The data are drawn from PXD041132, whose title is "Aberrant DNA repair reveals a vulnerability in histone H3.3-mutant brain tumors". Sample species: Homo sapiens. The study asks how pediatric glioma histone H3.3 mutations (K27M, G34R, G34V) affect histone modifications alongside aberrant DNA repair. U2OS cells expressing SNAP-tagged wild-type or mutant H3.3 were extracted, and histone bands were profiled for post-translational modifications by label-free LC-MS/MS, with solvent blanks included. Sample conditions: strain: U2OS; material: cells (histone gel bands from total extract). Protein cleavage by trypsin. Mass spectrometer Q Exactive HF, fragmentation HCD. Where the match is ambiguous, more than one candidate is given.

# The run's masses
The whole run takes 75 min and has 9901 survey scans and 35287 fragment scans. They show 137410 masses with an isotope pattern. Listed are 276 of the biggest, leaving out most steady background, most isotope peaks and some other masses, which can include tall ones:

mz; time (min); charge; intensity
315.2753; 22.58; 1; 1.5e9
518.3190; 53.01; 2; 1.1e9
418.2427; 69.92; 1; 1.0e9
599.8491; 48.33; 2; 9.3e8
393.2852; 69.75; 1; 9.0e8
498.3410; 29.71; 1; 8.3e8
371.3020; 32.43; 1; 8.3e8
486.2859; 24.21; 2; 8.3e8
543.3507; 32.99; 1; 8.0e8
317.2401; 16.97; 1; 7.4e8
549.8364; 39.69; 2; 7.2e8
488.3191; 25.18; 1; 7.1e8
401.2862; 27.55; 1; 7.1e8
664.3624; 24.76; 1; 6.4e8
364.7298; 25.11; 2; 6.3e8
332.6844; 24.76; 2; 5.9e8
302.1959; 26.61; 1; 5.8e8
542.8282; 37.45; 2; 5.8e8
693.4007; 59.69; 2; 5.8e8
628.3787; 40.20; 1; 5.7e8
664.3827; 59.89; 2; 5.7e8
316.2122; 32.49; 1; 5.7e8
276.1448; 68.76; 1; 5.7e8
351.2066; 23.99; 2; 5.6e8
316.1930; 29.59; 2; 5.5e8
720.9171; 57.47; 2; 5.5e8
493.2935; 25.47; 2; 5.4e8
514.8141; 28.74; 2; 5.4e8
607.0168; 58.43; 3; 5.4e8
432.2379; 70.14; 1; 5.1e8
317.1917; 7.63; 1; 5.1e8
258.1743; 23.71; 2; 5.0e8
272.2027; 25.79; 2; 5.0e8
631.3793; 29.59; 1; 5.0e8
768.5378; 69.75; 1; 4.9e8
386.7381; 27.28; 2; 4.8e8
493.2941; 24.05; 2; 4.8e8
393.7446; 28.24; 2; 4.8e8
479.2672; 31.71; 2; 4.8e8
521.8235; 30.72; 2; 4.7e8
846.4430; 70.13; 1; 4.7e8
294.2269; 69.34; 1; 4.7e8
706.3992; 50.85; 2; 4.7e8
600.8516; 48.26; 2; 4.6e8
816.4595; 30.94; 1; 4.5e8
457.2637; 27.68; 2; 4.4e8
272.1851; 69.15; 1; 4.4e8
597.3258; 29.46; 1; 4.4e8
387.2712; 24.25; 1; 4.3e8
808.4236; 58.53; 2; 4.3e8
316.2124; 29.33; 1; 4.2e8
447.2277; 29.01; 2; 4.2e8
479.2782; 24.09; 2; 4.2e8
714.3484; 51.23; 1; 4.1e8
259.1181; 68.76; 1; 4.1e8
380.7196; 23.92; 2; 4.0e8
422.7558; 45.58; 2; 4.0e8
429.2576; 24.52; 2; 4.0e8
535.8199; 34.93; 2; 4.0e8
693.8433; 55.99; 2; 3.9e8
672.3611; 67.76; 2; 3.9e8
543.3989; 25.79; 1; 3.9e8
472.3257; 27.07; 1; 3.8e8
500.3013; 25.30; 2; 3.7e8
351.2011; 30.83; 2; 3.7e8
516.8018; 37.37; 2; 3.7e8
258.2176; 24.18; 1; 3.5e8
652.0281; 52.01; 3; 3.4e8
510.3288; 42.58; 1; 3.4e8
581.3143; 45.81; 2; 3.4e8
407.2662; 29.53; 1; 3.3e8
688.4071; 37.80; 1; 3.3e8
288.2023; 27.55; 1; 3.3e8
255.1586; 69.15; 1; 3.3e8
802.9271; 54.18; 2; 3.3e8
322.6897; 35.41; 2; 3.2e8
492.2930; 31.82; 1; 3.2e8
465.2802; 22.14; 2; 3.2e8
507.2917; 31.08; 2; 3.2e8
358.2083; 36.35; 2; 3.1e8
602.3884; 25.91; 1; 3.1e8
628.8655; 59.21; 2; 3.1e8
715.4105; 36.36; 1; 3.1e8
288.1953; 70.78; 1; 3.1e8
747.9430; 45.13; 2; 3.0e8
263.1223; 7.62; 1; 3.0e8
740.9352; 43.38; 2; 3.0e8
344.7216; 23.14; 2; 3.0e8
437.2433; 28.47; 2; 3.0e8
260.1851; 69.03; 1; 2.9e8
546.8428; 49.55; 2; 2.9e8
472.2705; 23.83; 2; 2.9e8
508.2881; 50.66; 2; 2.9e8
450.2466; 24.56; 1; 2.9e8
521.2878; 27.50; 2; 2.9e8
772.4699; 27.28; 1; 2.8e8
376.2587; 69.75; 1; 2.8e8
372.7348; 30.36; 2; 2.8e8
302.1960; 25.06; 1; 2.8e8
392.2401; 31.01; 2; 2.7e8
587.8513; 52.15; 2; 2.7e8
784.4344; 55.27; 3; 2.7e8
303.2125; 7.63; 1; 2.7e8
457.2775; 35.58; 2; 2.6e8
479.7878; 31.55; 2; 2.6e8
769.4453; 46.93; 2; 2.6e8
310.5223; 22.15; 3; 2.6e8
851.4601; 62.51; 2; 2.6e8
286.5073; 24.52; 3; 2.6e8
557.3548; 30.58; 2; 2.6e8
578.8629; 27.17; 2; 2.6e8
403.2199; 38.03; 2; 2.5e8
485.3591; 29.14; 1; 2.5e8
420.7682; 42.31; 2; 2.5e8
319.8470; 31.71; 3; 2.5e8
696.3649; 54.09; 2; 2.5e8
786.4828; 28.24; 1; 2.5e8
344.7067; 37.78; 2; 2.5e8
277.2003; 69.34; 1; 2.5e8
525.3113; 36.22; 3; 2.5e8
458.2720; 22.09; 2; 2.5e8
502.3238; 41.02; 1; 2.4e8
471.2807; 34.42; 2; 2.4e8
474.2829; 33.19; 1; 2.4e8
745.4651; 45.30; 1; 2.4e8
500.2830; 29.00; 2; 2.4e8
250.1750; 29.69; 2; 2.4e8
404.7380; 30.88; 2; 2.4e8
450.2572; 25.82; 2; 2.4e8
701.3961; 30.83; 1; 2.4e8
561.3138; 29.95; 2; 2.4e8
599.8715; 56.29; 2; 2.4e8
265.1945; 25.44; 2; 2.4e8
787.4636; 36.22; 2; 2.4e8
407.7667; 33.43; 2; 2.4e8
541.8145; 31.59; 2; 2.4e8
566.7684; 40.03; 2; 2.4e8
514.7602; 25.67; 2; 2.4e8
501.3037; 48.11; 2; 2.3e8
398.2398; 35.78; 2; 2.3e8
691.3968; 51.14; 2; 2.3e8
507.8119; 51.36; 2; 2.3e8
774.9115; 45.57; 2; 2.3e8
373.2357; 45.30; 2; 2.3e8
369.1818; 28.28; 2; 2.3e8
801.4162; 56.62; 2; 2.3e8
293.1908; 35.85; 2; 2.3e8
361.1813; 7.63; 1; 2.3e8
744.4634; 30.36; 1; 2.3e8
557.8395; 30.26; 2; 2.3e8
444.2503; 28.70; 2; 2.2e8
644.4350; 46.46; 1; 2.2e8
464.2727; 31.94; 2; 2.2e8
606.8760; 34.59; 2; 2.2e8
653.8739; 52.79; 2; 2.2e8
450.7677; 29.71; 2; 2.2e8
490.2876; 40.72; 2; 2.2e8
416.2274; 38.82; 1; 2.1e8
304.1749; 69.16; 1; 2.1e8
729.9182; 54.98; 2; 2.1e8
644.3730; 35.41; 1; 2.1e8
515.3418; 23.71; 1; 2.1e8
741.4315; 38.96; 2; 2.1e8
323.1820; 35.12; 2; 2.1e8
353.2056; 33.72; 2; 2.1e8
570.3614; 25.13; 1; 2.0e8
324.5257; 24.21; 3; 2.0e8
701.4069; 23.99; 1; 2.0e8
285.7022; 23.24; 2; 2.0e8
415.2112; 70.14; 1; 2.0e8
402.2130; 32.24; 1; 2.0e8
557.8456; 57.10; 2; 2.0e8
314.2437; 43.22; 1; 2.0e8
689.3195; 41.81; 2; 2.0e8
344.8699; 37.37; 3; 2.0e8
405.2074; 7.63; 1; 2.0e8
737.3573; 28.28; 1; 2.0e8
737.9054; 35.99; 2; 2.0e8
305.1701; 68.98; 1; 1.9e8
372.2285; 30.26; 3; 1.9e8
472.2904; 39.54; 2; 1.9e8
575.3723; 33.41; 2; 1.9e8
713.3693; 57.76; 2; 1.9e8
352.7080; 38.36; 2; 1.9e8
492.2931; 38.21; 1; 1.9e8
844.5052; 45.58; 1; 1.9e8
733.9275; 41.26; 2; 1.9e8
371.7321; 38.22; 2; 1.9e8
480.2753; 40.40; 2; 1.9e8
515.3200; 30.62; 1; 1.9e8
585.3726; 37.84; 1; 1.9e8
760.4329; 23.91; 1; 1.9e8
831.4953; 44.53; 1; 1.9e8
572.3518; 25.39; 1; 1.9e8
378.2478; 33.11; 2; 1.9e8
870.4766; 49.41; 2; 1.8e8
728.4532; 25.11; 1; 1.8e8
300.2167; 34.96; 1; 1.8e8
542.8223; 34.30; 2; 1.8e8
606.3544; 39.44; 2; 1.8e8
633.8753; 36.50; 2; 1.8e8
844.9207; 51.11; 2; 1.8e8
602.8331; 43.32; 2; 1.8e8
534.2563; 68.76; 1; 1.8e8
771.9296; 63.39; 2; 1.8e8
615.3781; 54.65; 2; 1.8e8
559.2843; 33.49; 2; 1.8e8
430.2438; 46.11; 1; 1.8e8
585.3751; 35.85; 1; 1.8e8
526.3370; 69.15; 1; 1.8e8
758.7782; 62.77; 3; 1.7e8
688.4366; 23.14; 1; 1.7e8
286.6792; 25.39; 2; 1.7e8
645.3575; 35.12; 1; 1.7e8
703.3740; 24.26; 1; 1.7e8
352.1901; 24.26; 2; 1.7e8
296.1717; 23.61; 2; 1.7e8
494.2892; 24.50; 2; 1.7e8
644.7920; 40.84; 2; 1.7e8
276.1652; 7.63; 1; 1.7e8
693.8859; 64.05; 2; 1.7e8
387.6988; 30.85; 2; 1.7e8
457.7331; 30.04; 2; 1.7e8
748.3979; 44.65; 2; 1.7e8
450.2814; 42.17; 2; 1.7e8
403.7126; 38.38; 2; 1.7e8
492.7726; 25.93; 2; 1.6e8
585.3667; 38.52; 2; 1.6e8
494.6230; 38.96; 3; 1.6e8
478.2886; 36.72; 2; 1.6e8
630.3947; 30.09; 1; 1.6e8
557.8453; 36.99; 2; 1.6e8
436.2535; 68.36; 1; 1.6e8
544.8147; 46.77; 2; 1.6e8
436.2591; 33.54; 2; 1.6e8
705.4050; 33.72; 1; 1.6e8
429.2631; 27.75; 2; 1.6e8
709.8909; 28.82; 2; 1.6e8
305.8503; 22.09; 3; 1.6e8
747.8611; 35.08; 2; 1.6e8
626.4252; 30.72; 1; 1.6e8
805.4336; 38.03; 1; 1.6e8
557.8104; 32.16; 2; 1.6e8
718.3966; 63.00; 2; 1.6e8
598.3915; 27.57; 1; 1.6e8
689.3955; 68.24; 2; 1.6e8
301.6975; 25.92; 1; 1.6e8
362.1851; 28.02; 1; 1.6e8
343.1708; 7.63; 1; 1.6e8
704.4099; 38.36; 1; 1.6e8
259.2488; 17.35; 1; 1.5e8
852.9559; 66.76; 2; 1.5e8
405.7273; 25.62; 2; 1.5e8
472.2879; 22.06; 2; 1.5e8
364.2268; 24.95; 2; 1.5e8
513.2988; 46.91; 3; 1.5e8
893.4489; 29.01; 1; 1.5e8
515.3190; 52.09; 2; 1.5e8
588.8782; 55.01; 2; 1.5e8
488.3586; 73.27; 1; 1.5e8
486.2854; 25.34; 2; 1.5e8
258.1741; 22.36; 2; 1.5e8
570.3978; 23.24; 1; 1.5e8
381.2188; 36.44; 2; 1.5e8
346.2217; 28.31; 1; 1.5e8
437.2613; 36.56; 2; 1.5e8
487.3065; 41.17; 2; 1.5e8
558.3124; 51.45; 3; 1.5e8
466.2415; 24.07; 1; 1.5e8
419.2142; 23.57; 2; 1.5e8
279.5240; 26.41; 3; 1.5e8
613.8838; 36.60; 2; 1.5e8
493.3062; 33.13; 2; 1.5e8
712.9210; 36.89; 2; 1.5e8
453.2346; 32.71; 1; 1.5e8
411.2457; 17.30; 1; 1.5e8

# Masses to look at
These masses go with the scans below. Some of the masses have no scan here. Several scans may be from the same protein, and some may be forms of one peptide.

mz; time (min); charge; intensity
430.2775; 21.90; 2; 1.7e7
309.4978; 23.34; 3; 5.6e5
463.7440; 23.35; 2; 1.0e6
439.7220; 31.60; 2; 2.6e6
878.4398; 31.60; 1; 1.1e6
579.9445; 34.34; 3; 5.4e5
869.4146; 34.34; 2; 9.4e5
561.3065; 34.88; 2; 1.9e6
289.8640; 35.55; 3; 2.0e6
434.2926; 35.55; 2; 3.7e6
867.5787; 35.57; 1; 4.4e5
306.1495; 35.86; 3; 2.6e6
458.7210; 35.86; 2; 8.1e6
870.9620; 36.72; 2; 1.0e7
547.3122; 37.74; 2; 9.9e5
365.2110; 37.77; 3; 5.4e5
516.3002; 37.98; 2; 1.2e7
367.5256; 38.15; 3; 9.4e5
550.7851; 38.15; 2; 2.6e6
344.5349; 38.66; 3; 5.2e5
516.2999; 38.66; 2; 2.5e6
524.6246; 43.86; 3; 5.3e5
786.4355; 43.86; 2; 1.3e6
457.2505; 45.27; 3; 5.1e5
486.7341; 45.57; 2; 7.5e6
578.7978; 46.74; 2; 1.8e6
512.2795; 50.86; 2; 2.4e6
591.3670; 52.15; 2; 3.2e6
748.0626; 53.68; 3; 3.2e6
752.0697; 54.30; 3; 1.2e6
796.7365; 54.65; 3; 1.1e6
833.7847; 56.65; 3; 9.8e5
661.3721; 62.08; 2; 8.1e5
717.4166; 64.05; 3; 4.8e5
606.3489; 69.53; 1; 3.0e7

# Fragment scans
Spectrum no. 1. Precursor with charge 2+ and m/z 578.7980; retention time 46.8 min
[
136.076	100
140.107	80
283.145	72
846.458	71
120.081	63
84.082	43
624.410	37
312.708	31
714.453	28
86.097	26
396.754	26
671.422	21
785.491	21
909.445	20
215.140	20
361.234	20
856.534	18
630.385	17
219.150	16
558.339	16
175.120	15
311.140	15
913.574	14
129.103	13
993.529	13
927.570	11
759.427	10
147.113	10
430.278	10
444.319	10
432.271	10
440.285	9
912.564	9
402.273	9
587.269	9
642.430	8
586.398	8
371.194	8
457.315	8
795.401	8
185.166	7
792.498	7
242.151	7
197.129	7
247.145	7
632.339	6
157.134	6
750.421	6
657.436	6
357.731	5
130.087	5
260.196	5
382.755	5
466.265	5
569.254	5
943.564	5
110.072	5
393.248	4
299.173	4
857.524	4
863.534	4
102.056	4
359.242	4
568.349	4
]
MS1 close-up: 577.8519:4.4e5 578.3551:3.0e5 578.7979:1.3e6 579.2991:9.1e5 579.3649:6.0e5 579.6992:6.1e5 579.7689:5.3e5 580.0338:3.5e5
Candidate: YFSEADK(prop)IK
Estimated confidence: good
Source protein: Inosine-5'-monophosphate dehydrogenase 2 (IMPDH2, P12268)
Peak labels:
- immonium K-NH3, 84.082
- immonium L/I, 86.097
- immonium E, 102.056
- immonium F, 120.081
- y1-H2O, 129.103
- y1-NH3, 130.087
- immonium Y, 136.076
- y1, 147.113
- y2, 260.196
- a2, 283.145
- b2, 311.140
- internal ADK(prop), 371.194
- y3, 444.319
- y5, 630.385
- y6, 759.427
- y7, 846.458
- y8, 993.529

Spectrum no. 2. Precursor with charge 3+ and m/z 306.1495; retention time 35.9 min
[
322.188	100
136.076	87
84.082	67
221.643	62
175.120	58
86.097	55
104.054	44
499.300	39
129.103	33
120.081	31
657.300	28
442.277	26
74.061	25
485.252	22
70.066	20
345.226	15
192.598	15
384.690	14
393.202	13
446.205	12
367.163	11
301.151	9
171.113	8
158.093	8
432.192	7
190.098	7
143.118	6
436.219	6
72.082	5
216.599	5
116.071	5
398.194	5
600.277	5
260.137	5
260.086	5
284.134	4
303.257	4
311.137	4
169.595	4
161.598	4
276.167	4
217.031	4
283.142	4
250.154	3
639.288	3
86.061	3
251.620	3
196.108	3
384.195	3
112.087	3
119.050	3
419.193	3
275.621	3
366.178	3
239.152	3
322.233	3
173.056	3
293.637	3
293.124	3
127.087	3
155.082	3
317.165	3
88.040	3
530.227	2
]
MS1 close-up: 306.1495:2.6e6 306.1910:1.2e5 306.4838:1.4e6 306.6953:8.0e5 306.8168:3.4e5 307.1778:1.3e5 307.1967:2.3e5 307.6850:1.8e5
Candidate: MKGDYFR
Estimated confidence: firm
Source protein: 14-3-3 protein beta/alpha (YWHAB, P31946) (or a close relative)
Peak labels:
- immonium K-NH3, 84.082
- immonium D, 88.040
- immonium M, 104.054
- immonium R-NH3, 112.087
- immonium F, 120.081
- immonium Y, 136.076
- y1-NH3, 158.093
- y2 2+, 161.598
- internal GD, 173.056
- y1, 175.120
- b4 2+, 216.599
- internal YF-CO, 283.142
- internal KGD, 301.151
- internal YF, 311.137
- b3, 317.165
- y2, 322.188
- y6-H2O 2+, 384.195
- y6-NH3 2+, 384.690
- y6 2+, 393.202
- b4, 432.192
- y3, 485.252
- y4, 600.277
- y5-H2O, 639.288
- y5, 657.300

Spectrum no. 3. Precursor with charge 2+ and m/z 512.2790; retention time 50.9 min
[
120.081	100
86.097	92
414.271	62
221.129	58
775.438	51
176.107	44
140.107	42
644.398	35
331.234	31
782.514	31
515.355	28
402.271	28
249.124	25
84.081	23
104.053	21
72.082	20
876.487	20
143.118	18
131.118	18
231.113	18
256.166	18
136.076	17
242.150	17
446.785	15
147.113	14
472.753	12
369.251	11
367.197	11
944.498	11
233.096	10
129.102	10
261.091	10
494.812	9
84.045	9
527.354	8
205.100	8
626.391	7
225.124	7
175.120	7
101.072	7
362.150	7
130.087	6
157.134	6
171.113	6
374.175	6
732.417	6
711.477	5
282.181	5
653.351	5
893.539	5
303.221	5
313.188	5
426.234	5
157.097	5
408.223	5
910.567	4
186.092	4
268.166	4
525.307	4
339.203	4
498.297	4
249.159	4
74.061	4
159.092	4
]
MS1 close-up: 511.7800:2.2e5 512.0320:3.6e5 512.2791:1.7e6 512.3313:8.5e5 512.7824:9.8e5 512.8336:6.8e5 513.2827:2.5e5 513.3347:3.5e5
Candidate: FTMELAK(prop)K
Estimated confidence: good
Source protein: Glutamate dehydrogenase 1, mitochondrial (GLUD1, P00367) (or a close relative)
Peak labels:
- immonium T, 74.061
- immonium E-H2O, 84.045
- immonium K-NH3, 84.081
- immonium L/I, 86.097
- immonium M, 104.053
- immonium F, 120.081
- y1-H2O, 129.102
- y1-NH3, 130.087
- y1, 147.113
- internal TM-CO, 205.100
- a2, 221.129
- b2-H2O, 231.113
- internal TM, 233.096
- b2, 249.124
- internal AK(prop), 256.166
- internal ME, 261.091
- y2, 331.234
- b3-H2O, 362.150
- internal LAK(prop), 369.251
- internal MEL, 374.175
- y3, 402.271
- y4, 515.355
- y5-H2O, 626.391
- y5, 644.398
- y6, 775.438
- y7, 876.487

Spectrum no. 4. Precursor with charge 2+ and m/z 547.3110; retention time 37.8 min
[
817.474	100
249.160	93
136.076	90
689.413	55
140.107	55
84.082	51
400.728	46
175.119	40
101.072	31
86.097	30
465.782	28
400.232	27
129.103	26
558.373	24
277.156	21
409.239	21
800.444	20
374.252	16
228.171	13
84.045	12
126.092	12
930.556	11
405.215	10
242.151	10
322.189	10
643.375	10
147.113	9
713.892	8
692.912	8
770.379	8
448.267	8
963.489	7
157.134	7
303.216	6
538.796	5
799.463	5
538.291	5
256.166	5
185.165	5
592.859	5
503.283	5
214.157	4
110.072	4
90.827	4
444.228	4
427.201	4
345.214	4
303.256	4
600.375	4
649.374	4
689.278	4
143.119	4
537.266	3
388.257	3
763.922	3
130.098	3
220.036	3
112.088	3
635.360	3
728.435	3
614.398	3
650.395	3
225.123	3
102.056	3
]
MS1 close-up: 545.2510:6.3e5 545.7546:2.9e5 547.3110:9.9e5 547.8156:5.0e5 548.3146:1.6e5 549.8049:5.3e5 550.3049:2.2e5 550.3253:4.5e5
Candidate: YLQMK(prop)AKR
Estimated confidence: good
Source protein: Cytosolic acyl coenzyme A thioester hydrolase (ACOT7, O00154)
Peak labels:
- immonium Q-NH3, 84.045
- immonium K-NH3, 84.082
- immonium L/I, 86.097
- immonium Q, 101.072
- immonium R-NH3, 112.088
- immonium Y, 136.076
- y1, 175.119
- internal LQ-CO, 214.157
- internal K(prop)A-CO, 228.171
- internal LQ, 242.151
- a2, 249.160
- internal K(prop)A, 256.166
- b2, 277.156
- y2, 303.216
- y5 2+, 345.214
- y3, 374.252
- y6-NH3 2+, 400.728
- b3, 405.215
- y6 2+, 409.239
- internal QMK(prop), 444.228
- y7 2+, 465.782
- precursor-NH3 2+, 538.796
- y4, 558.373
- y5, 689.413
- y6-NH3, 800.444
- y6, 817.474
- y7, 930.556

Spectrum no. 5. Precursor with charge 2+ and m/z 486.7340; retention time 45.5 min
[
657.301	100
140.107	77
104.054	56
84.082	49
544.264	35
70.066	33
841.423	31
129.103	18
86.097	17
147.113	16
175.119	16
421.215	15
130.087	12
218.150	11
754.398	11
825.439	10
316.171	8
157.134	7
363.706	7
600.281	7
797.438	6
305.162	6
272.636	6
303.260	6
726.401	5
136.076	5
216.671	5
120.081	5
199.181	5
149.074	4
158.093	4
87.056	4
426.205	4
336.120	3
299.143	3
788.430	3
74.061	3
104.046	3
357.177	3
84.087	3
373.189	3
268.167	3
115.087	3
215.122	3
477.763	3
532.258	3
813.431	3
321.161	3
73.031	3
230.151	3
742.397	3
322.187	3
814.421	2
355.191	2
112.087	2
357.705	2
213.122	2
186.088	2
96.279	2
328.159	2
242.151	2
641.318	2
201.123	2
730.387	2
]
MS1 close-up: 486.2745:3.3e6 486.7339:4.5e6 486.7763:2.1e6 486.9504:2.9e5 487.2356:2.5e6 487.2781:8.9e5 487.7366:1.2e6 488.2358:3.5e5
Compared with scan 2, this peptide measures about 56.03 Da heavier. Shared peaks include that scan's y1, y2, y4 and y5. Moved by the same mass, divided by the ion's charge: scan 2's b3 to 373.189, y6 2+ to 421.215.
Candidate: MK(prop)GDYFR
Estimated confidence: good
Source protein: 14-3-3 protein beta/alpha (YWHAB, P31946) (or a close relative)
Peak labels:
- immonium M, 104.054
- immonium R-NH3, 112.087
- immonium F, 120.081
- immonium Y, 136.076
- y1-NH3, 158.093
- y1, 175.119
- b2-NH3, 299.143
- y2-NH3, 305.162
- b2, 316.171
- y2, 322.187
- internal GDY, 336.120
- internal K(prop)GD, 357.177
- b3, 373.189
- y6 2+, 421.215
- y4, 600.281
- y5, 657.301
- y6, 841.423

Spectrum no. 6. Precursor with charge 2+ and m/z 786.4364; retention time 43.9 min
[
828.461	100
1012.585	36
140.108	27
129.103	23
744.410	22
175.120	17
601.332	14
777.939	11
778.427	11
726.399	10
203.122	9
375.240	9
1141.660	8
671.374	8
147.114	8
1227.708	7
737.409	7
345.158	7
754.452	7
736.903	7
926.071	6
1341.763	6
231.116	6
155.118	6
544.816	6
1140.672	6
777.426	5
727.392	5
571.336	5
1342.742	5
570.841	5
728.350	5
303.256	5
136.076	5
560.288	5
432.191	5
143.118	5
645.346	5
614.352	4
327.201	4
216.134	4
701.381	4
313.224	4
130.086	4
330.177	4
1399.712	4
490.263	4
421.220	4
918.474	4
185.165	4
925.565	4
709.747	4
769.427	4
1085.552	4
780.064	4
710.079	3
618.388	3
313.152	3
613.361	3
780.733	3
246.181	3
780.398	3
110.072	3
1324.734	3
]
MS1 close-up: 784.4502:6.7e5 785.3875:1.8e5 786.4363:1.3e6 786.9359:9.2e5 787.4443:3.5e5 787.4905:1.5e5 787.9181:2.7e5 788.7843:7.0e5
Candidate: VMNSKK(prop)PQLDVTR
Estimated confidence: good
Source protein: Ribosome biogenesis regulatory protein homolog (RRS1, Q15050)
Peak labels:
- y1, 175.120
- a2, 203.122
- internal SK, 216.134
- b2, 231.116
- internal KK(prop), 313.224
- internal NSK, 330.177
- b3, 345.158
- y3, 375.240
- b4, 432.191
- y4, 490.263
- b5, 560.288
- y9 2+, 570.841
- y10 2+, 614.352
- y11 2+, 671.374
- b6-H2O, 726.399
- b6-NH3, 727.392
- y12 2+, 736.903
- y12 2+ iso1, 737.409
- b6, 744.410
- precursor-H2O 2+, 777.426
- y7, 828.461
- y8, 1012.585
- y9, 1140.672
- y10, 1227.708
- y11-NH3, 1324.734
- y11, 1341.763

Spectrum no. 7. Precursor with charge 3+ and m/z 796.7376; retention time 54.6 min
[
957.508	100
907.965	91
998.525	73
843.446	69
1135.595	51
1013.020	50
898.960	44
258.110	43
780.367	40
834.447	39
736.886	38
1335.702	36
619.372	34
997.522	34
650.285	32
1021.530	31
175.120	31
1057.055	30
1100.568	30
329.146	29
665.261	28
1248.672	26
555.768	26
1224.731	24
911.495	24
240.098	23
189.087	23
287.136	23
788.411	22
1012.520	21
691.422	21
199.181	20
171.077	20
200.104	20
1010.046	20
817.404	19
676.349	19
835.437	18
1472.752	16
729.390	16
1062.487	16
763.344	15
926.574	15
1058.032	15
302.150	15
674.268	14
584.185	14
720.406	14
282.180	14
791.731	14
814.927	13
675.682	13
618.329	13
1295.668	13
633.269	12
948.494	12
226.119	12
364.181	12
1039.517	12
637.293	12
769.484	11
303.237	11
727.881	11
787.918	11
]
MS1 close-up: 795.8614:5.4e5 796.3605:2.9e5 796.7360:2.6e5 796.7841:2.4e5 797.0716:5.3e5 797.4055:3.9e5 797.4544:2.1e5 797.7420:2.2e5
Candidate: TSSAQVEGGVHSLHSYEK(prop)RLF
Estimated confidence: good
Source protein: Inosine-5'-monophosphate dehydrogenase 2 (IMPDH2, P12268)
Peak labels:
- b2-H2O, 171.077
- b2, 189.087
- internal AQ, 200.104
- b3-H2O, 258.110
- internal SAQ, 287.136
- b4-H2O, 329.146
- y11-H2O 2+, 727.881
- y11 2+, 736.886
- y13 2+, 814.927
- y14-H2O 2+, 834.447
- y14 2+, 843.446
- y15-H2O 2+, 898.960
- y15 2+, 907.965
- y6, 911.495
- y16-H2O 2+, 948.494
- y16 2+, 957.508
- y7, 998.525
- y17-H2O 2+, 1012.520
- y17-NH3 2+, 1013.020
- y17 2+, 1021.530
- y18 2+, 1057.055
- y19 2+, 1100.568
- y8, 1135.595
- y9, 1248.672
- y10, 1335.702
- y11, 1472.752

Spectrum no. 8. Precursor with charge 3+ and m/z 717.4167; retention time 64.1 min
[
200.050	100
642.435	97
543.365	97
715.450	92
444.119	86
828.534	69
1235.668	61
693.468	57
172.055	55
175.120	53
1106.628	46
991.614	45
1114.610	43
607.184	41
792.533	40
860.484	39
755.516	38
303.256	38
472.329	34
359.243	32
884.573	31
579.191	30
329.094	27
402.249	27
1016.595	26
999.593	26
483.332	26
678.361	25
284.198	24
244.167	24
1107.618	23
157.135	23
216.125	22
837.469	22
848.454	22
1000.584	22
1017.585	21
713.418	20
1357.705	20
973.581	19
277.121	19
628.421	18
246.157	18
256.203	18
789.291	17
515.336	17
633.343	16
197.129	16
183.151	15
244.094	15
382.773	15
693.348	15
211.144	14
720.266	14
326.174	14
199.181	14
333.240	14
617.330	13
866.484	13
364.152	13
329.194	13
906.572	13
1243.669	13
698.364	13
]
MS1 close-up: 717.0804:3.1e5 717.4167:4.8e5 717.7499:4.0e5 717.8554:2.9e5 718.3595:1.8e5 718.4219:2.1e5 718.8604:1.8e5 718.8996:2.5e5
Candidate: KGK(prop)LPIVNEDDELVAIIAR picked at isotope +1
Estimated confidence: tentative
Alternative assignments: K(prop)GKLPIVNEDDELVAIIAR picked at isotope +1 (speculative); (prop)-KGKLPIVNEDDELVAIIAR picked at isotope +1 (speculative)
The fragments leave the site open.
Source protein: Inosine-5'-monophosphate dehydrogenase 2 (IMPDH2, P12268), if the peptide is right
Peak labels (best match):
- y1, 175.120
- y2, 246.157
- internal LVA, 284.198
- y3, 359.243
- y4, 472.329
- b4, 483.332
- y5, 543.365
- b11 2+, 633.343
- y6, 642.435
- b6, 693.468
- y7, 755.516
- b7, 792.533
- y8, 884.573
- b8, 906.572
- y9, 999.593
- y10, 1114.610
- y11, 1243.669
- y12, 1357.705

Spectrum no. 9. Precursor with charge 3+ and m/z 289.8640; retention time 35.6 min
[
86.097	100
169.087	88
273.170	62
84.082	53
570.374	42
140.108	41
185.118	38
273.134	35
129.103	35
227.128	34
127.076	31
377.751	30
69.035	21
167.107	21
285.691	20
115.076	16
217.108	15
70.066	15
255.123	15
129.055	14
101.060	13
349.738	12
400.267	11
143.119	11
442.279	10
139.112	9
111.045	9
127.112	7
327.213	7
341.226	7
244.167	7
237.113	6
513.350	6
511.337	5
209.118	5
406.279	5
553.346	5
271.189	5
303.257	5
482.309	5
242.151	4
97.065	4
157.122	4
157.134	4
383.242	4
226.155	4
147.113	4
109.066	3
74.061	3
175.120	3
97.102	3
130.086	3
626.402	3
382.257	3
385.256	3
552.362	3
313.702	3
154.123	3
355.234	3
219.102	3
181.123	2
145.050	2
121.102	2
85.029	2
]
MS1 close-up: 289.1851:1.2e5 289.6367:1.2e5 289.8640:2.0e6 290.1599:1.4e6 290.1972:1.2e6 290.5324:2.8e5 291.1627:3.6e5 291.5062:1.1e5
Candidate: LK(prop)GIRPK
Estimated confidence: good
Source protein: Ribosome biogenesis regulatory protein homolog (RRS1, Q15050)
Peak labels:
- immonium P, 70.066
- y1 2+, 74.061
- immonium K-NH3, 84.082
- immonium L/I, 86.097
- y1-H2O, 129.103
- y1-NH3, 130.086
- y1, 147.113
- y2-H2O, 226.155
- y2, 244.167
- y5 2+, 285.691
- internal GIR, 327.213
- b3, 355.234
- y6 2+, 377.751
- y3-H2O, 382.257
- y3-NH3, 383.242
- y3, 400.267
- internal K(prop)GIR, 511.337
- y4, 513.350
- y5-NH3, 553.346
- y5, 570.374

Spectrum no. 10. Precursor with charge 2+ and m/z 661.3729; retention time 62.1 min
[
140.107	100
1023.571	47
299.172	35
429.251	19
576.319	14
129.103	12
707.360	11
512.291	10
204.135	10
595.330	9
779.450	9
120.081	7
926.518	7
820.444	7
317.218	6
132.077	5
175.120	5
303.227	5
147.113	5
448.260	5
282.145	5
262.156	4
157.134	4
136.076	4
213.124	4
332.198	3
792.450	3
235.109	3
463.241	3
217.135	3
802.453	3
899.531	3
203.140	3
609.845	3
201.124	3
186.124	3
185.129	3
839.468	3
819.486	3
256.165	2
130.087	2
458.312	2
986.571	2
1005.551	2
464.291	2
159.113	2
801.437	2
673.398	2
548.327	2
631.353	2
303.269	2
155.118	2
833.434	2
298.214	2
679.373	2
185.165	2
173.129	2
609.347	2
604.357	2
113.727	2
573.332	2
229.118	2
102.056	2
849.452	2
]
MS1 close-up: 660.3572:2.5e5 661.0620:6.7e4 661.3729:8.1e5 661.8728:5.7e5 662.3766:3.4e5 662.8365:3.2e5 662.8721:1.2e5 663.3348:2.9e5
Candidate: NK(prop)PFK(prop)FMLGK
Estimated confidence: good
Source protein: Peptidyl-prolyl cis-trans isomerase FKBP1A (FKBP1A, P62942) (or a close relative)
Peak labels:
- immonium F, 120.081
- y1-H2O, 129.103
- y1-NH3, 130.087
- y1, 147.113
- y2-H2O, 186.124
- y2, 204.135
- b2-NH3, 282.145
- b2, 299.172
- y3, 317.218
- internal K(prop)PF, 429.251
- y4, 448.260
- internal K(prop)FM, 463.241
- y8 2+, 512.291
- internal PFK(prop)F, 576.319
- y5, 595.330
- internal PFK(prop)FM, 707.360
- y6, 779.450
- internal PFK(prop)FML, 820.444
- y7, 926.518
- y8, 1023.571

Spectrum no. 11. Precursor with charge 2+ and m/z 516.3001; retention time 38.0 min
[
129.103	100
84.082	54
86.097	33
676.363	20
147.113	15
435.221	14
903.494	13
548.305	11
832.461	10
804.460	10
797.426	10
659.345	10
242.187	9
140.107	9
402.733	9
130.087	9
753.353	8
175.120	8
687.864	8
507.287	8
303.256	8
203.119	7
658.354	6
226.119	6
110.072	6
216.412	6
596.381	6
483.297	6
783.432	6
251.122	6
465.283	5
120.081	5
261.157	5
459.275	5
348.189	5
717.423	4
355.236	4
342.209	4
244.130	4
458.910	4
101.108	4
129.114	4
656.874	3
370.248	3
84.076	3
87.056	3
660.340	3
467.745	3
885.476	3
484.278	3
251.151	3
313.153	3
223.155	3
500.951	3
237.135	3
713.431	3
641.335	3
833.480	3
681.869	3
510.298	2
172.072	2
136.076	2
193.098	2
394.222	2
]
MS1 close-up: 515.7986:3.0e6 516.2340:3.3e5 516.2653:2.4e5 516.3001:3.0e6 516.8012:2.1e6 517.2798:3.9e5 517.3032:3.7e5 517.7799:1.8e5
Candidate: KADALK(prop)AMK
Estimated confidence: fair
Source protein: THO complex subunit 4 (ALYREF, Q86V81), if the peptide is right
Peak labels:
- immonium K-NH3, 84.082
- immonium L/I, 86.097
- a1, 101.108
- y1-H2O, 129.103
- y1-NH3, 130.087
- y1, 147.113
- b6 2+, 342.209
- precursor-H2O 2+, 507.287
- y6, 717.423
- y7, 832.461
- b8, 885.476
- y8, 903.494

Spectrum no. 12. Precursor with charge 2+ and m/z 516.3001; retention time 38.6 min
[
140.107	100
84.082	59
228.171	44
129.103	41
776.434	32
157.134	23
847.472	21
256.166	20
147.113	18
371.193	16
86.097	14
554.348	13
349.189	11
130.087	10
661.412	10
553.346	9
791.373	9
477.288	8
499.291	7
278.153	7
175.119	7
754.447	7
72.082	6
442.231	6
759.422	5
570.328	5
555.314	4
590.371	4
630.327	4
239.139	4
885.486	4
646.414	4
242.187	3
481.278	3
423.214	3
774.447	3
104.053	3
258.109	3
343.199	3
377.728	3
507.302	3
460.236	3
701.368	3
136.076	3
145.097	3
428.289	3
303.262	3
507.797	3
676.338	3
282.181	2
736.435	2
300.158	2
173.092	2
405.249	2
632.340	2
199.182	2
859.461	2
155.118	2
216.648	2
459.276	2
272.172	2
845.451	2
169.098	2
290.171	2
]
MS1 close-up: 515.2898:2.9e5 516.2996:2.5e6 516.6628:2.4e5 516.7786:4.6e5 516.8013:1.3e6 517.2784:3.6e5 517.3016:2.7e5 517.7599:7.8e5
Candidate: K(prop)ADALKAMK
Estimated confidence: good
Source protein: THO complex subunit 4 (ALYREF, Q86V81)
Peak labels:
- immonium K-NH3, 84.082
- immonium L/I, 86.097
- immonium M, 104.053
- y1-H2O, 129.103
- y1-NH3, 130.087
- y1, 147.113
- a1, 157.134
- a2, 228.171
- b2-NH3, 239.139
- internal LK, 242.187
- b2, 256.166
- internal ADA, 258.109
- y2, 278.153
- internal DAL, 300.158
- a3, 343.199
- y3, 349.189
- b3, 371.193
- b7 2+, 377.728
- b4, 442.231
- y4-H2O, 459.276
- y4, 477.288
- b5, 555.314
- y5, 590.371
- y6, 661.412
- b7-H2O, 736.435
- b7, 754.447
- y7, 776.434
- y8, 847.472
- b8, 885.486

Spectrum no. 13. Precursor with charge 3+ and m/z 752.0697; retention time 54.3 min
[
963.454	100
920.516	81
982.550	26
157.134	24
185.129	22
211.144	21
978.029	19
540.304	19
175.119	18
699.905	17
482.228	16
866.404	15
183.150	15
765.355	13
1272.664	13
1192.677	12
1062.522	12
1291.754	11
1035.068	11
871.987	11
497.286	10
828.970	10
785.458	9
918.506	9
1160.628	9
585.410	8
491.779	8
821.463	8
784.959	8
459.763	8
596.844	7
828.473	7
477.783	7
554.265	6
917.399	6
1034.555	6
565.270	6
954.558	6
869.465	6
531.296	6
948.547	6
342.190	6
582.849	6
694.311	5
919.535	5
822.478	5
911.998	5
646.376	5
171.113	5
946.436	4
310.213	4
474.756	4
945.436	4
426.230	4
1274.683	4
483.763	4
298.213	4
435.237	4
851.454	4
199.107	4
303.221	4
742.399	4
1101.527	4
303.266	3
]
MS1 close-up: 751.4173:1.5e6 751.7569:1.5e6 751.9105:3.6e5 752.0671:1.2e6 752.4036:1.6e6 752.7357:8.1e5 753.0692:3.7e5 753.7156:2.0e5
Candidate: K(prop)FGKHGGTIPIVPTAEFQDR
Estimated confidence: tentative
Alternative assignments: (prop)-KFGKHGGTIPIVPTAEFQDR (speculative); KFGK(prop)HGGTIPIVPTAEFQDR (speculative)
The fragments leave the site open.
Source protein: Glutamate dehydrogenase 1, mitochondrial (GLUD1, P00367)
Peak labels (best match):
- a1, 157.134
- internal PT-CO, 171.113
- y1, 175.119
- internal IP-CO, 183.150
- internal PT, 199.107
- internal IP, 211.144
- internal PIV, 310.213
- b8-H2O 2+, 426.230
- b8 2+, 435.237
- y8 2+, 482.228
- b9 2+, 491.779
- b10-H2O 2+, 531.296
- b10 2+, 540.304
- y4, 565.270
- b11 2+, 596.844
- b12 2+, 646.376
- y5, 694.311
- y6, 765.355
- b8-H2O, 851.454
- y7, 866.404
- b8, 869.465
- y8-H2O, 945.436
- y8-NH3, 946.436
- a9, 954.558
- y8, 963.454
- b9, 982.550
- y9, 1062.522
- b11, 1192.677
- y11, 1272.664
- b12, 1291.754

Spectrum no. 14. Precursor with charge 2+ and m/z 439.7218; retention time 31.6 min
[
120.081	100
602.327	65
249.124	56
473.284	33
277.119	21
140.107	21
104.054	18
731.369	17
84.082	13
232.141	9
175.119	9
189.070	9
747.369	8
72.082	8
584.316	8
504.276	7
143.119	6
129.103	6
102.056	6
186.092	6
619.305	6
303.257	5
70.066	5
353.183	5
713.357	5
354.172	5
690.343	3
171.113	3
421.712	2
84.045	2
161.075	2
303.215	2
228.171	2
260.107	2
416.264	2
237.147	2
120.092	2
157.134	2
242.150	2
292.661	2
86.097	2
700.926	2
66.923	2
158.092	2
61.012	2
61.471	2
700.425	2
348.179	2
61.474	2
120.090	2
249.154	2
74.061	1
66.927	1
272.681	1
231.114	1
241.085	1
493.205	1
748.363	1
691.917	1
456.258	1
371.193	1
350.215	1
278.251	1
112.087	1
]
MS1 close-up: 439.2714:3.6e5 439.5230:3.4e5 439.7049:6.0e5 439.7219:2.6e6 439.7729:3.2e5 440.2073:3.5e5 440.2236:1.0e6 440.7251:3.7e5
Candidate: FEEGK(prop)GR
Estimated confidence: good
Source protein: Cytosolic acyl coenzyme A thioester hydrolase (ACOT7, O00154)
Peak labels:
- immonium E-H2O, 84.045
- immonium E, 102.056
- immonium R-NH3, 112.087
- immonium F, 120.081
- y1-NH3, 158.092
- y1, 175.119
- y2, 232.141
- y4 2+, 237.147
- internal GK(prop), 242.150
- a2, 249.124
- b2, 277.119
- y5-H2O 2+, 292.661
- internal EGK(prop)-H2O, 353.183
- internal EGK(prop), 371.193
- y3, 416.264
- y4-NH3, 456.258
- y4, 473.284
- y5-H2O, 584.316
- y5, 602.327
- y6-H2O, 713.357
- y6, 731.369

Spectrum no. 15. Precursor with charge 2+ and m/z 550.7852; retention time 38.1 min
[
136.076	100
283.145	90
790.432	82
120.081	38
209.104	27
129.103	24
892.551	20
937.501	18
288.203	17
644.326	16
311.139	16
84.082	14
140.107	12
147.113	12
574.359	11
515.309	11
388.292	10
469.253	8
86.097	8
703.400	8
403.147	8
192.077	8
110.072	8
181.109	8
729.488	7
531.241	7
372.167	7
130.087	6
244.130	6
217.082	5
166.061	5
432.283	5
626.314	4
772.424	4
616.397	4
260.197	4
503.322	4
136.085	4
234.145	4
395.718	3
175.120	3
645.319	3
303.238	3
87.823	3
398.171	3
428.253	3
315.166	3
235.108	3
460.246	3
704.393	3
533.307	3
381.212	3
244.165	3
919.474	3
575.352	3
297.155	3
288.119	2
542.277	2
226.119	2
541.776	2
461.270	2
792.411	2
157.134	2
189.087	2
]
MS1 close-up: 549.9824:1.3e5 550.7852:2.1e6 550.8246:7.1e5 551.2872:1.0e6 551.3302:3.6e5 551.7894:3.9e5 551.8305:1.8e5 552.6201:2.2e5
Against scan 1, the neutral mass is about 56.03 Da lighter. The peaks in common include that scan's b2, y1 and y2. Moved by the same mass: scan 1's y3 to 388.292, y5 to 574.359, y6 to 703.400, y7 to 790.432, y8 to 937.501.
Candidate: YFSEADKIK
Estimated confidence: firm
Source protein: Inosine-5'-monophosphate dehydrogenase 2 (IMPDH2, P12268)
Peak labels:
- immonium K-NH3, 84.082
- immonium L/I, 86.097
- immonium F, 120.081
- y1-H2O, 129.103
- y1-NH3, 130.087
- immonium Y, 136.076
- y1, 147.113
- internal SE-CO, 189.087
- internal SE, 217.082
- internal FS, 235.108
- internal DK, 244.130
- y2, 260.197
- a2, 283.145
- internal SEA, 288.119
- b2, 311.139
- internal ADK, 315.166
- y3, 388.292
- y7 2+, 395.718
- b3, 398.171
- internal SEAD, 403.147
- internal ADKI, 428.253
- y8-H2O 2+, 460.246
- y8 2+, 469.253
- y4, 503.322
- precursor-H2O 2+, 541.776
- precursor-NH3 2+, 542.277
- y5, 574.359
- y6, 703.400
- y7-H2O, 772.424
- y7, 790.432
- y8, 937.501

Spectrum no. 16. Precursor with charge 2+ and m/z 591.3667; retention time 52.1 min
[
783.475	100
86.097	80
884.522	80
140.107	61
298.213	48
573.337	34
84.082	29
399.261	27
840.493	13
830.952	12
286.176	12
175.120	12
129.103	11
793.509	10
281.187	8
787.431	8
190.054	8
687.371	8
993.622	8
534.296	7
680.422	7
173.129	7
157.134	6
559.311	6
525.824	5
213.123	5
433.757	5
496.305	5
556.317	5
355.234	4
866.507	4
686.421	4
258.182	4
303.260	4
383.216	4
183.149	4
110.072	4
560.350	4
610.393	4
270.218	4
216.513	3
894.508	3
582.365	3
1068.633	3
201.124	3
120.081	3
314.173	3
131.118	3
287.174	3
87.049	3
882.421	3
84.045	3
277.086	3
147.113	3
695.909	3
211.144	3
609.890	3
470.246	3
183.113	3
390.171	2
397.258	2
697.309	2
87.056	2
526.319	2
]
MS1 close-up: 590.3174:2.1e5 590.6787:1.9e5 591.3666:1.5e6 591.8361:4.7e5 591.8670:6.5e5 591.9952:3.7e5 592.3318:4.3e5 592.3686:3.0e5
Candidate: IK(prop)TPIPTSLR
Estimated confidence: good
Source protein: Large ribosomal subunit protein uL14m (MRPL14, Q6P1L8)
Peak labels:
- immonium L/I, 86.097
- internal SL-CO, 173.129
- y1, 175.120
- internal SL-H2O, 183.113
- internal PI-CO, 183.149
- internal SL, 201.124
- internal PI, 211.144
- internal K(prop)T-CO, 258.182
- a2, 270.218
- b2-NH3, 281.187
- internal K(prop)T, 286.176
- y5 2+, 287.174
- b2, 298.213
- b3, 399.261
- y8-H2O 2+, 433.757
- y9-H2O 2+, 525.824
- y5, 573.337
- precursor-H2O 2+, 582.365
- y6, 686.421
- y7, 783.475
- y8-H2O, 866.507
- y8, 884.522

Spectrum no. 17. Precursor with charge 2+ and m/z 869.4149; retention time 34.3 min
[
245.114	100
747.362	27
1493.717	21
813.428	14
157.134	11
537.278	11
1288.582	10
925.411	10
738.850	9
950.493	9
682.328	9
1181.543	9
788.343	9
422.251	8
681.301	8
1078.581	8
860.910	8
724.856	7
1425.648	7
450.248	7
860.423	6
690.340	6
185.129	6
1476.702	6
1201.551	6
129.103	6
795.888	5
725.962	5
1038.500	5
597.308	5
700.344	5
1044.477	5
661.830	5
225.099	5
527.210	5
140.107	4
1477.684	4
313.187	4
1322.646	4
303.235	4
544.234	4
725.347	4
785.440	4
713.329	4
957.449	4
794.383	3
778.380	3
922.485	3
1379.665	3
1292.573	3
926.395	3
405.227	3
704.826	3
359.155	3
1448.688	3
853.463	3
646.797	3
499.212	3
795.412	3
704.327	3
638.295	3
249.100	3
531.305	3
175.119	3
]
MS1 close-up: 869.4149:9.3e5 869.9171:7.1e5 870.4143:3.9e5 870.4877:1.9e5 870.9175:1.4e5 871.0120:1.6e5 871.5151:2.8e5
Candidate: ALQHSYLHKDEGNPE
Estimated confidence: firm
Source protein: Cyclin-dependent kinase 4 (CDK4, P11802)
Peak labels:
- a2, 157.134
- b2, 185.129
- internal HS, 225.099
- y2, 245.114
- b3, 313.187
- y3, 359.155
- a4, 422.251
- b4, 450.248
- y5-H2O, 527.210
- b5, 537.278
- b10 2+, 597.308
- b11 2+, 661.830
- b6-H2O, 682.328
- b12 2+, 690.340
- b6, 700.344
- y12-H2O 2+, 704.327
- y12-H2O 2+ iso1, 704.826
- y12 2+, 713.329
- b13-NH3 2+, 738.850
- b13 2+, 747.362
- y7, 788.343
- b7-H2O, 795.412
- b14 2+, 795.888
- b7, 813.428
- precursor-NH3 2+, 860.910
- a8, 922.485
- y8, 925.411
- b8, 950.493
- b9, 1078.581
- y10, 1201.551
- y11, 1288.582
- b11, 1322.646
- b12, 1379.665
- y12, 1425.648
- b13-NH3, 1476.702
- b13, 1493.717

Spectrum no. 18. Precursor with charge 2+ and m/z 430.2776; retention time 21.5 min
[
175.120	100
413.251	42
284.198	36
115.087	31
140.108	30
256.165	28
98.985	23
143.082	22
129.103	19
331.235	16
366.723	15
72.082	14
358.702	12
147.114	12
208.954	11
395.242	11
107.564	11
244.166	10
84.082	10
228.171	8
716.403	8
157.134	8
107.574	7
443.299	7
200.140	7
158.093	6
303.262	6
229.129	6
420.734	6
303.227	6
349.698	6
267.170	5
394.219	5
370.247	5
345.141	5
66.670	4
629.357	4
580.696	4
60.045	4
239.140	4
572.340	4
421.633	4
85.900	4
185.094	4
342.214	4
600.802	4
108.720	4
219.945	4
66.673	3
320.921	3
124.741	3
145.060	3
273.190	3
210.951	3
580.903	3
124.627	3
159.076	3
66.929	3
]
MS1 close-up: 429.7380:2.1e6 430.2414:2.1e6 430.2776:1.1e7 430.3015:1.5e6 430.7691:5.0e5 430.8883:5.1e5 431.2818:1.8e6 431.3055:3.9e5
Candidate: no reliable match

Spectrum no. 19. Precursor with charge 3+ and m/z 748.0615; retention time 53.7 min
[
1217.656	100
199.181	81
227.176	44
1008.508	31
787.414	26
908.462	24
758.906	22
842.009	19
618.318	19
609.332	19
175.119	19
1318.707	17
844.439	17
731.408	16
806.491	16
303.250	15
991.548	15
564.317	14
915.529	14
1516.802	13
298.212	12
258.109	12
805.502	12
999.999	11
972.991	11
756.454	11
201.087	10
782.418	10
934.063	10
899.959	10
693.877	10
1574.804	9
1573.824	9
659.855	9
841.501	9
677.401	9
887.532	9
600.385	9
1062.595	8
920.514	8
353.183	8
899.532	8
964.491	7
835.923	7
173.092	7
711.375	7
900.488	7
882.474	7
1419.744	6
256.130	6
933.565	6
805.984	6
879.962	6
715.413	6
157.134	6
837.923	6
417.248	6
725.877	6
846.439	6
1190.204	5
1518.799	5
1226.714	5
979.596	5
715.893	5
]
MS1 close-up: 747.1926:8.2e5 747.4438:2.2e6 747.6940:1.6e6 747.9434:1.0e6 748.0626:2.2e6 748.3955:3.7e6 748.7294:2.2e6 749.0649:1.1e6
Candidate: IIAEGANGPTTPEADKIFLER
Estimated confidence: firm
Source protein: Glutamate dehydrogenase 1, mitochondrial (GLUD1, P00367) (or a close relative)
Peak labels:
- internal AE-CO, 173.092
- y1, 175.119
- a2, 199.181
- internal AE, 201.087
- b2, 227.176
- internal GPT, 256.130
- internal AEG, 258.109
- b3, 298.212
- y3, 417.248
- y4, 564.317
- y10 2+, 609.332
- y11 2+, 659.855
- y5, 677.401
- y13 2+, 758.906
- y14 2+, 787.414
- y6, 805.502
- y15-NH3 2+, 835.923
- y15 2+, 844.439
- y16 2+, 879.962
- y17-NH3 2+, 899.959
- y17 2+, 908.462
- y7, 920.514
- y18 2+, 972.991
- y8, 991.548
- y19-NH3 2+, 999.999
- y19 2+, 1008.508
- y10, 1217.656
- y11, 1318.707
- y12, 1419.744
- y13, 1516.802
- y14, 1573.824

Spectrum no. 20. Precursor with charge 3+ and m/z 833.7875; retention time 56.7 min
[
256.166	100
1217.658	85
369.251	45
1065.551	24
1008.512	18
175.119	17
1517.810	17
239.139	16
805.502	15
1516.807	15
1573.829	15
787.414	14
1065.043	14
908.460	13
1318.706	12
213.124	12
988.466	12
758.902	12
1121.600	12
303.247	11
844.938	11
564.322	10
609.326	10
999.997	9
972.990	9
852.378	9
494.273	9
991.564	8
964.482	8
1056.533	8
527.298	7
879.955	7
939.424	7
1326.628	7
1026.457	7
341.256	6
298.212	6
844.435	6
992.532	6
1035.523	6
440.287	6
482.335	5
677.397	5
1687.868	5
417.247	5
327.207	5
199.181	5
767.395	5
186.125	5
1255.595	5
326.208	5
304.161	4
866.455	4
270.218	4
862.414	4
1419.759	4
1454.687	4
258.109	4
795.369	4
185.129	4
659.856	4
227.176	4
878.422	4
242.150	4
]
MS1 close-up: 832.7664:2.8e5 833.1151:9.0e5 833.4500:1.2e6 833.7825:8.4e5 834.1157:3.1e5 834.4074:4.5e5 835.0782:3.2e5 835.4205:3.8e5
Candidate: AK(prop)IIAEGANGPTTPEADKIFLER picked at isotope +2
Estimated confidence: good
Source protein: Glutamate dehydrogenase 1, mitochondrial (GLUD1, P00367) (or a close relative)
Peak labels:
- y1, 175.119
- b3 2+, 185.129
- internal II-CO, 199.181
- internal II, 227.176
- b2-NH3, 239.139
- b2, 256.166
- internal AEG, 258.109
- internal K(prop)I-CO, 270.218
- internal K(prop)I, 298.212
- y2, 304.161
- a3, 341.256
- b3, 369.251
- y3, 417.247
- b4, 482.335
- y4, 564.322
- y10 2+, 609.326
- y11 2+, 659.856
- y5, 677.397
- y13 2+, 758.902
- y14 2+, 787.414
- y6, 805.502
- y15 2+, 844.435
- y15 2+ iso1, 844.938
- y16 2+, 879.955
- y17 2+, 908.460
- y18-NH3 2+, 964.482
- y18 2+, 972.990
- y8, 991.564
- y19-NH3 2+, 999.997
- y19 2+, 1008.512
- y20-NH3 2+, 1056.533
- y20 2+, 1065.043
- y20 2+ iso1, 1065.551
- y21 2+, 1121.600
- y10, 1217.658
- y11, 1318.706
- y12, 1419.759
- y13, 1516.807
- y13 iso1, 1517.810
- y14, 1573.829
- y15, 1687.868

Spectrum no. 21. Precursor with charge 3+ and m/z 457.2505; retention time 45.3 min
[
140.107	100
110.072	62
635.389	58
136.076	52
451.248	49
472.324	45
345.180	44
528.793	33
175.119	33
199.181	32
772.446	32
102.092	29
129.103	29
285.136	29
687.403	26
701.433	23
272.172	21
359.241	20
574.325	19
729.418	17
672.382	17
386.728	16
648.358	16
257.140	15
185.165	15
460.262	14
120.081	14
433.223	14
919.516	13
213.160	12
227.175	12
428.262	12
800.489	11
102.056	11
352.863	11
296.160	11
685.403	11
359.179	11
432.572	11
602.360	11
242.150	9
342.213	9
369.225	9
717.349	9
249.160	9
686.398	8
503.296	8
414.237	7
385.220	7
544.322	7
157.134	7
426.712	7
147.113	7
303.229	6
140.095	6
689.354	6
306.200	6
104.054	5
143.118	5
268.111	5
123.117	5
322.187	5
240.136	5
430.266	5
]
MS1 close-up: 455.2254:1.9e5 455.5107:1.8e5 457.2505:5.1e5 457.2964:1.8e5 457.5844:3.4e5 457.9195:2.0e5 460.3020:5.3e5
Candidate: EK(prop)HFHYLK(prop)R
Estimated confidence: good
Source protein: Protein farnesyltransferase subunit beta (FNTB, P49356)
Peak labels:
- a1, 102.056
- immonium H, 110.072
- immonium F, 120.081
- immonium Y, 136.076
- y1, 175.119
- internal HF-CO, 257.140
- internal HF, 285.136
- b2-H2O, 296.160
- internal K(prop)H, 322.187
- y2-NH3, 342.213
- y7 3+, 352.863
- b5-H2O 2+, 359.179
- y2, 359.241
- y5 2+, 386.728
- y8 3+, 414.237
- b3-H2O, 433.223
- precursor-H2O 3+, 451.248
- y6 2+, 460.262
- y3, 472.324
- y7 2+, 528.793
- y4, 635.389
- b5-H2O, 717.349
- y5, 772.446
- y6, 919.516

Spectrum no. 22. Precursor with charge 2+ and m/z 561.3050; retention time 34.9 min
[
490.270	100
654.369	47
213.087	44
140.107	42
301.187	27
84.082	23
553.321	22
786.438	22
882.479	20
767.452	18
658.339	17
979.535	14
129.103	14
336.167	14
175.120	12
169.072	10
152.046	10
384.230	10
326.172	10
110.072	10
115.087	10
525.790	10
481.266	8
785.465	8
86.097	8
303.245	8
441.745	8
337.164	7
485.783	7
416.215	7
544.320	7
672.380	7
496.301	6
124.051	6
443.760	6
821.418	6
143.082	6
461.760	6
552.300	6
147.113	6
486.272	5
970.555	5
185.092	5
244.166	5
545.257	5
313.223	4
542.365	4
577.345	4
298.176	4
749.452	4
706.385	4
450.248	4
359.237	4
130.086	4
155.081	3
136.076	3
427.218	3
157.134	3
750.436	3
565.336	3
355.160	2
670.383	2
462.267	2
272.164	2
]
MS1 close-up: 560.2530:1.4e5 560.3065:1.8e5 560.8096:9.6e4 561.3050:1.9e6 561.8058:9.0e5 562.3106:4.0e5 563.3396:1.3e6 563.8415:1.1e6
Candidate: AAPDITGHK(prop)R
Estimated confidence: good
Source protein: Neuroplastin (NPTN, Q9Y639)
Peak labels:
- immonium L/I, 86.097
- immonium H, 110.072
- a2, 115.087
- b2, 143.082
- y1, 175.120
- internal PD-CO, 185.092
- internal PD, 213.087
- internal PDI, 326.172
- b4, 355.160
- y2, 359.237
- y6 2+, 384.230
- internal PDIT, 427.218
- y7 2+, 441.745
- y8-H2O 2+, 481.266
- y8 2+, 490.270
- y3, 496.301
- y9 2+, 525.790
- precursor-H2O 2+, 552.300
- y4, 553.321
- y5, 654.369
- y6, 767.452
- y7, 882.479
- y8, 979.535

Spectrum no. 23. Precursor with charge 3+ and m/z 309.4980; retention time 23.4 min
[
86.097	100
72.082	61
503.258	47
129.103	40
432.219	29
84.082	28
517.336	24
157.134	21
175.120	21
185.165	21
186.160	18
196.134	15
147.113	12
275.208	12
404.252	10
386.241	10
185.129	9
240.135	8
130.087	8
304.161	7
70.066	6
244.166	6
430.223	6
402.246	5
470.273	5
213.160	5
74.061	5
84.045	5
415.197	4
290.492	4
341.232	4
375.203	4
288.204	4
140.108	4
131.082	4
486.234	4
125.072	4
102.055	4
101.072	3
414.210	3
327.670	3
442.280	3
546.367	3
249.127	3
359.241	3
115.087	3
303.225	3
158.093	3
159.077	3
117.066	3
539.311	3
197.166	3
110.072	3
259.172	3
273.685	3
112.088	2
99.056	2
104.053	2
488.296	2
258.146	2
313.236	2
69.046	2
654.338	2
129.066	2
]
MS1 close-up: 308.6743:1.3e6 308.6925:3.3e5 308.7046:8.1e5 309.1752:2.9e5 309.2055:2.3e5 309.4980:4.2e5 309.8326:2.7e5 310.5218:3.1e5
Candidate: GSKDHNIR
Estimated confidence: firm
Source protein: DNA-dependent protein kinase catalytic subunit (PRKDC, P78527)
Peak labels:
- immonium K-NH3, 84.082
- immonium L/I, 86.097
- immonium H, 110.072
- immonium R-NH3, 112.088
- a2, 117.066
- y1-NH3, 158.093
- y1, 175.120
- y2, 288.204
- y7 3+, 290.492
- y5 2+, 327.670
- y3, 402.246
- y4, 539.311
- y5, 654.338

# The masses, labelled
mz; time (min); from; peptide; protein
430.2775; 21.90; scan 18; unassigned; -
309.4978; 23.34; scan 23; GSKDHNIR; PRKDC
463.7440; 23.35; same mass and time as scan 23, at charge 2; GSKDHNIR; PRKDC
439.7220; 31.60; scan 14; FEEGK(prop)GR; ACOT7
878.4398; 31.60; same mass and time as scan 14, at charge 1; FEEGK(prop)GR; ACOT7
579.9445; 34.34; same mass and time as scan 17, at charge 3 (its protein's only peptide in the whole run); ALQHSYLHKDEGNPE; CDK4 (rests on one peptide)
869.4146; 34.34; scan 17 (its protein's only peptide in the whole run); ALQHSYLHKDEGNPE; CDK4 (rests on one peptide)
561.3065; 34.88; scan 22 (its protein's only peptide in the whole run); AAPDITGHK(prop)R; NPTN (rests on one peptide)
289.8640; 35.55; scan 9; LK(prop)GIRPK; RRS1
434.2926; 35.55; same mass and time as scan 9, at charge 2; LK(prop)GIRPK; RRS1
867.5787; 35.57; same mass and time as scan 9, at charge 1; LK(prop)GIRPK; RRS1
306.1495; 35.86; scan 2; MKGDYFR; YWHAB (or a close relative)
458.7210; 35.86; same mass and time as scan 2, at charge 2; MKGDYFR; YWHAB (or a close relative)
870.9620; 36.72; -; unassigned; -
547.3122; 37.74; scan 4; YLQMK(prop)AKR; ACOT7
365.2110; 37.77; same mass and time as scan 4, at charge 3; YLQMK(prop)AKR; ACOT7
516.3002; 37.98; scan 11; KADALK(prop)AMK (uncertain); ALYREF, if the peptide is right
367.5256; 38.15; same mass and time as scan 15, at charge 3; YFSEADKIK; IMPDH2
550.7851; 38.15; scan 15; YFSEADKIK; IMPDH2
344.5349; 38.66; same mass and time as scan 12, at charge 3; K(prop)ADALKAMK; ALYREF
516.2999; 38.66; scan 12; K(prop)ADALKAMK; ALYREF
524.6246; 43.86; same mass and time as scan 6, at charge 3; VMNSKK(prop)PQLDVTR; RRS1
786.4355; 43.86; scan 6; VMNSKK(prop)PQLDVTR; RRS1
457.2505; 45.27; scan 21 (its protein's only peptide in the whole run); EK(prop)HFHYLK(prop)R; FNTB (rests on one peptide)
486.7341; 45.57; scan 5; MK(prop)GDYFR; YWHAB (or a close relative)
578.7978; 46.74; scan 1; YFSEADK(prop)IK; IMPDH2
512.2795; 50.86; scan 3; FTMELAK(prop)K; GLUD1 (or a close relative)
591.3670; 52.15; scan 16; IK(prop)TPIPTSLR; MRPL14
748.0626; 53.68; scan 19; IIAEGANGPTTPEADKIFLER; GLUD1 (or a close relative)
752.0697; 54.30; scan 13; K(prop)FGKHGGTIPIVPTAEFQDR (site uncertain); GLUD1
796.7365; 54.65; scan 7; TSSAQVEGGVHSLHSYEK(prop)RLF; IMPDH2
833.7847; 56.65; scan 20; AK(prop)IIAEGANGPTTPEADKIFLER picked at isotope +2; GLUD1 (or a close relative)
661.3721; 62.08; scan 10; NK(prop)PFK(prop)FMLGK; FKBP1A (or a close relative)
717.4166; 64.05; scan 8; KGK(prop)LPIVNEDDELVAIIAR picked at isotope +1 (only a guess); IMPDH2, if the peptide is right
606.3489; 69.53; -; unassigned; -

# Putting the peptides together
- Scans 1, 7 and 15: 2 peptides of Inosine-5'-monophosphate dehydrogenase 2 (IMPDH2, P12268). These scans cover residues 430-438 and 494-514 of its 514 residues. Scan 8 may belong here too.
- Scans 3, 13, 19 and 20: 4 peptides of Glutamate dehydrogenase 1, mitochondrial (GLUD1, P00367). These scans cover residues 205-212, 398-420 and 477-496 of its 558 residues. 3 of the peptides could also come from a close relative.
- Scans 4 and 14: 2 peptides of Cytosolic acyl coenzyme A thioester hydrolase (ACOT7, O00154). These scans cover residues 358-372 of its 380 residues.
- Scans 6 and 9: 2 peptides of Ribosome biogenesis regulatory protein homolog (RRS1, Q15050). These scans cover residues 120-126 and 274-286 of its 365 residues.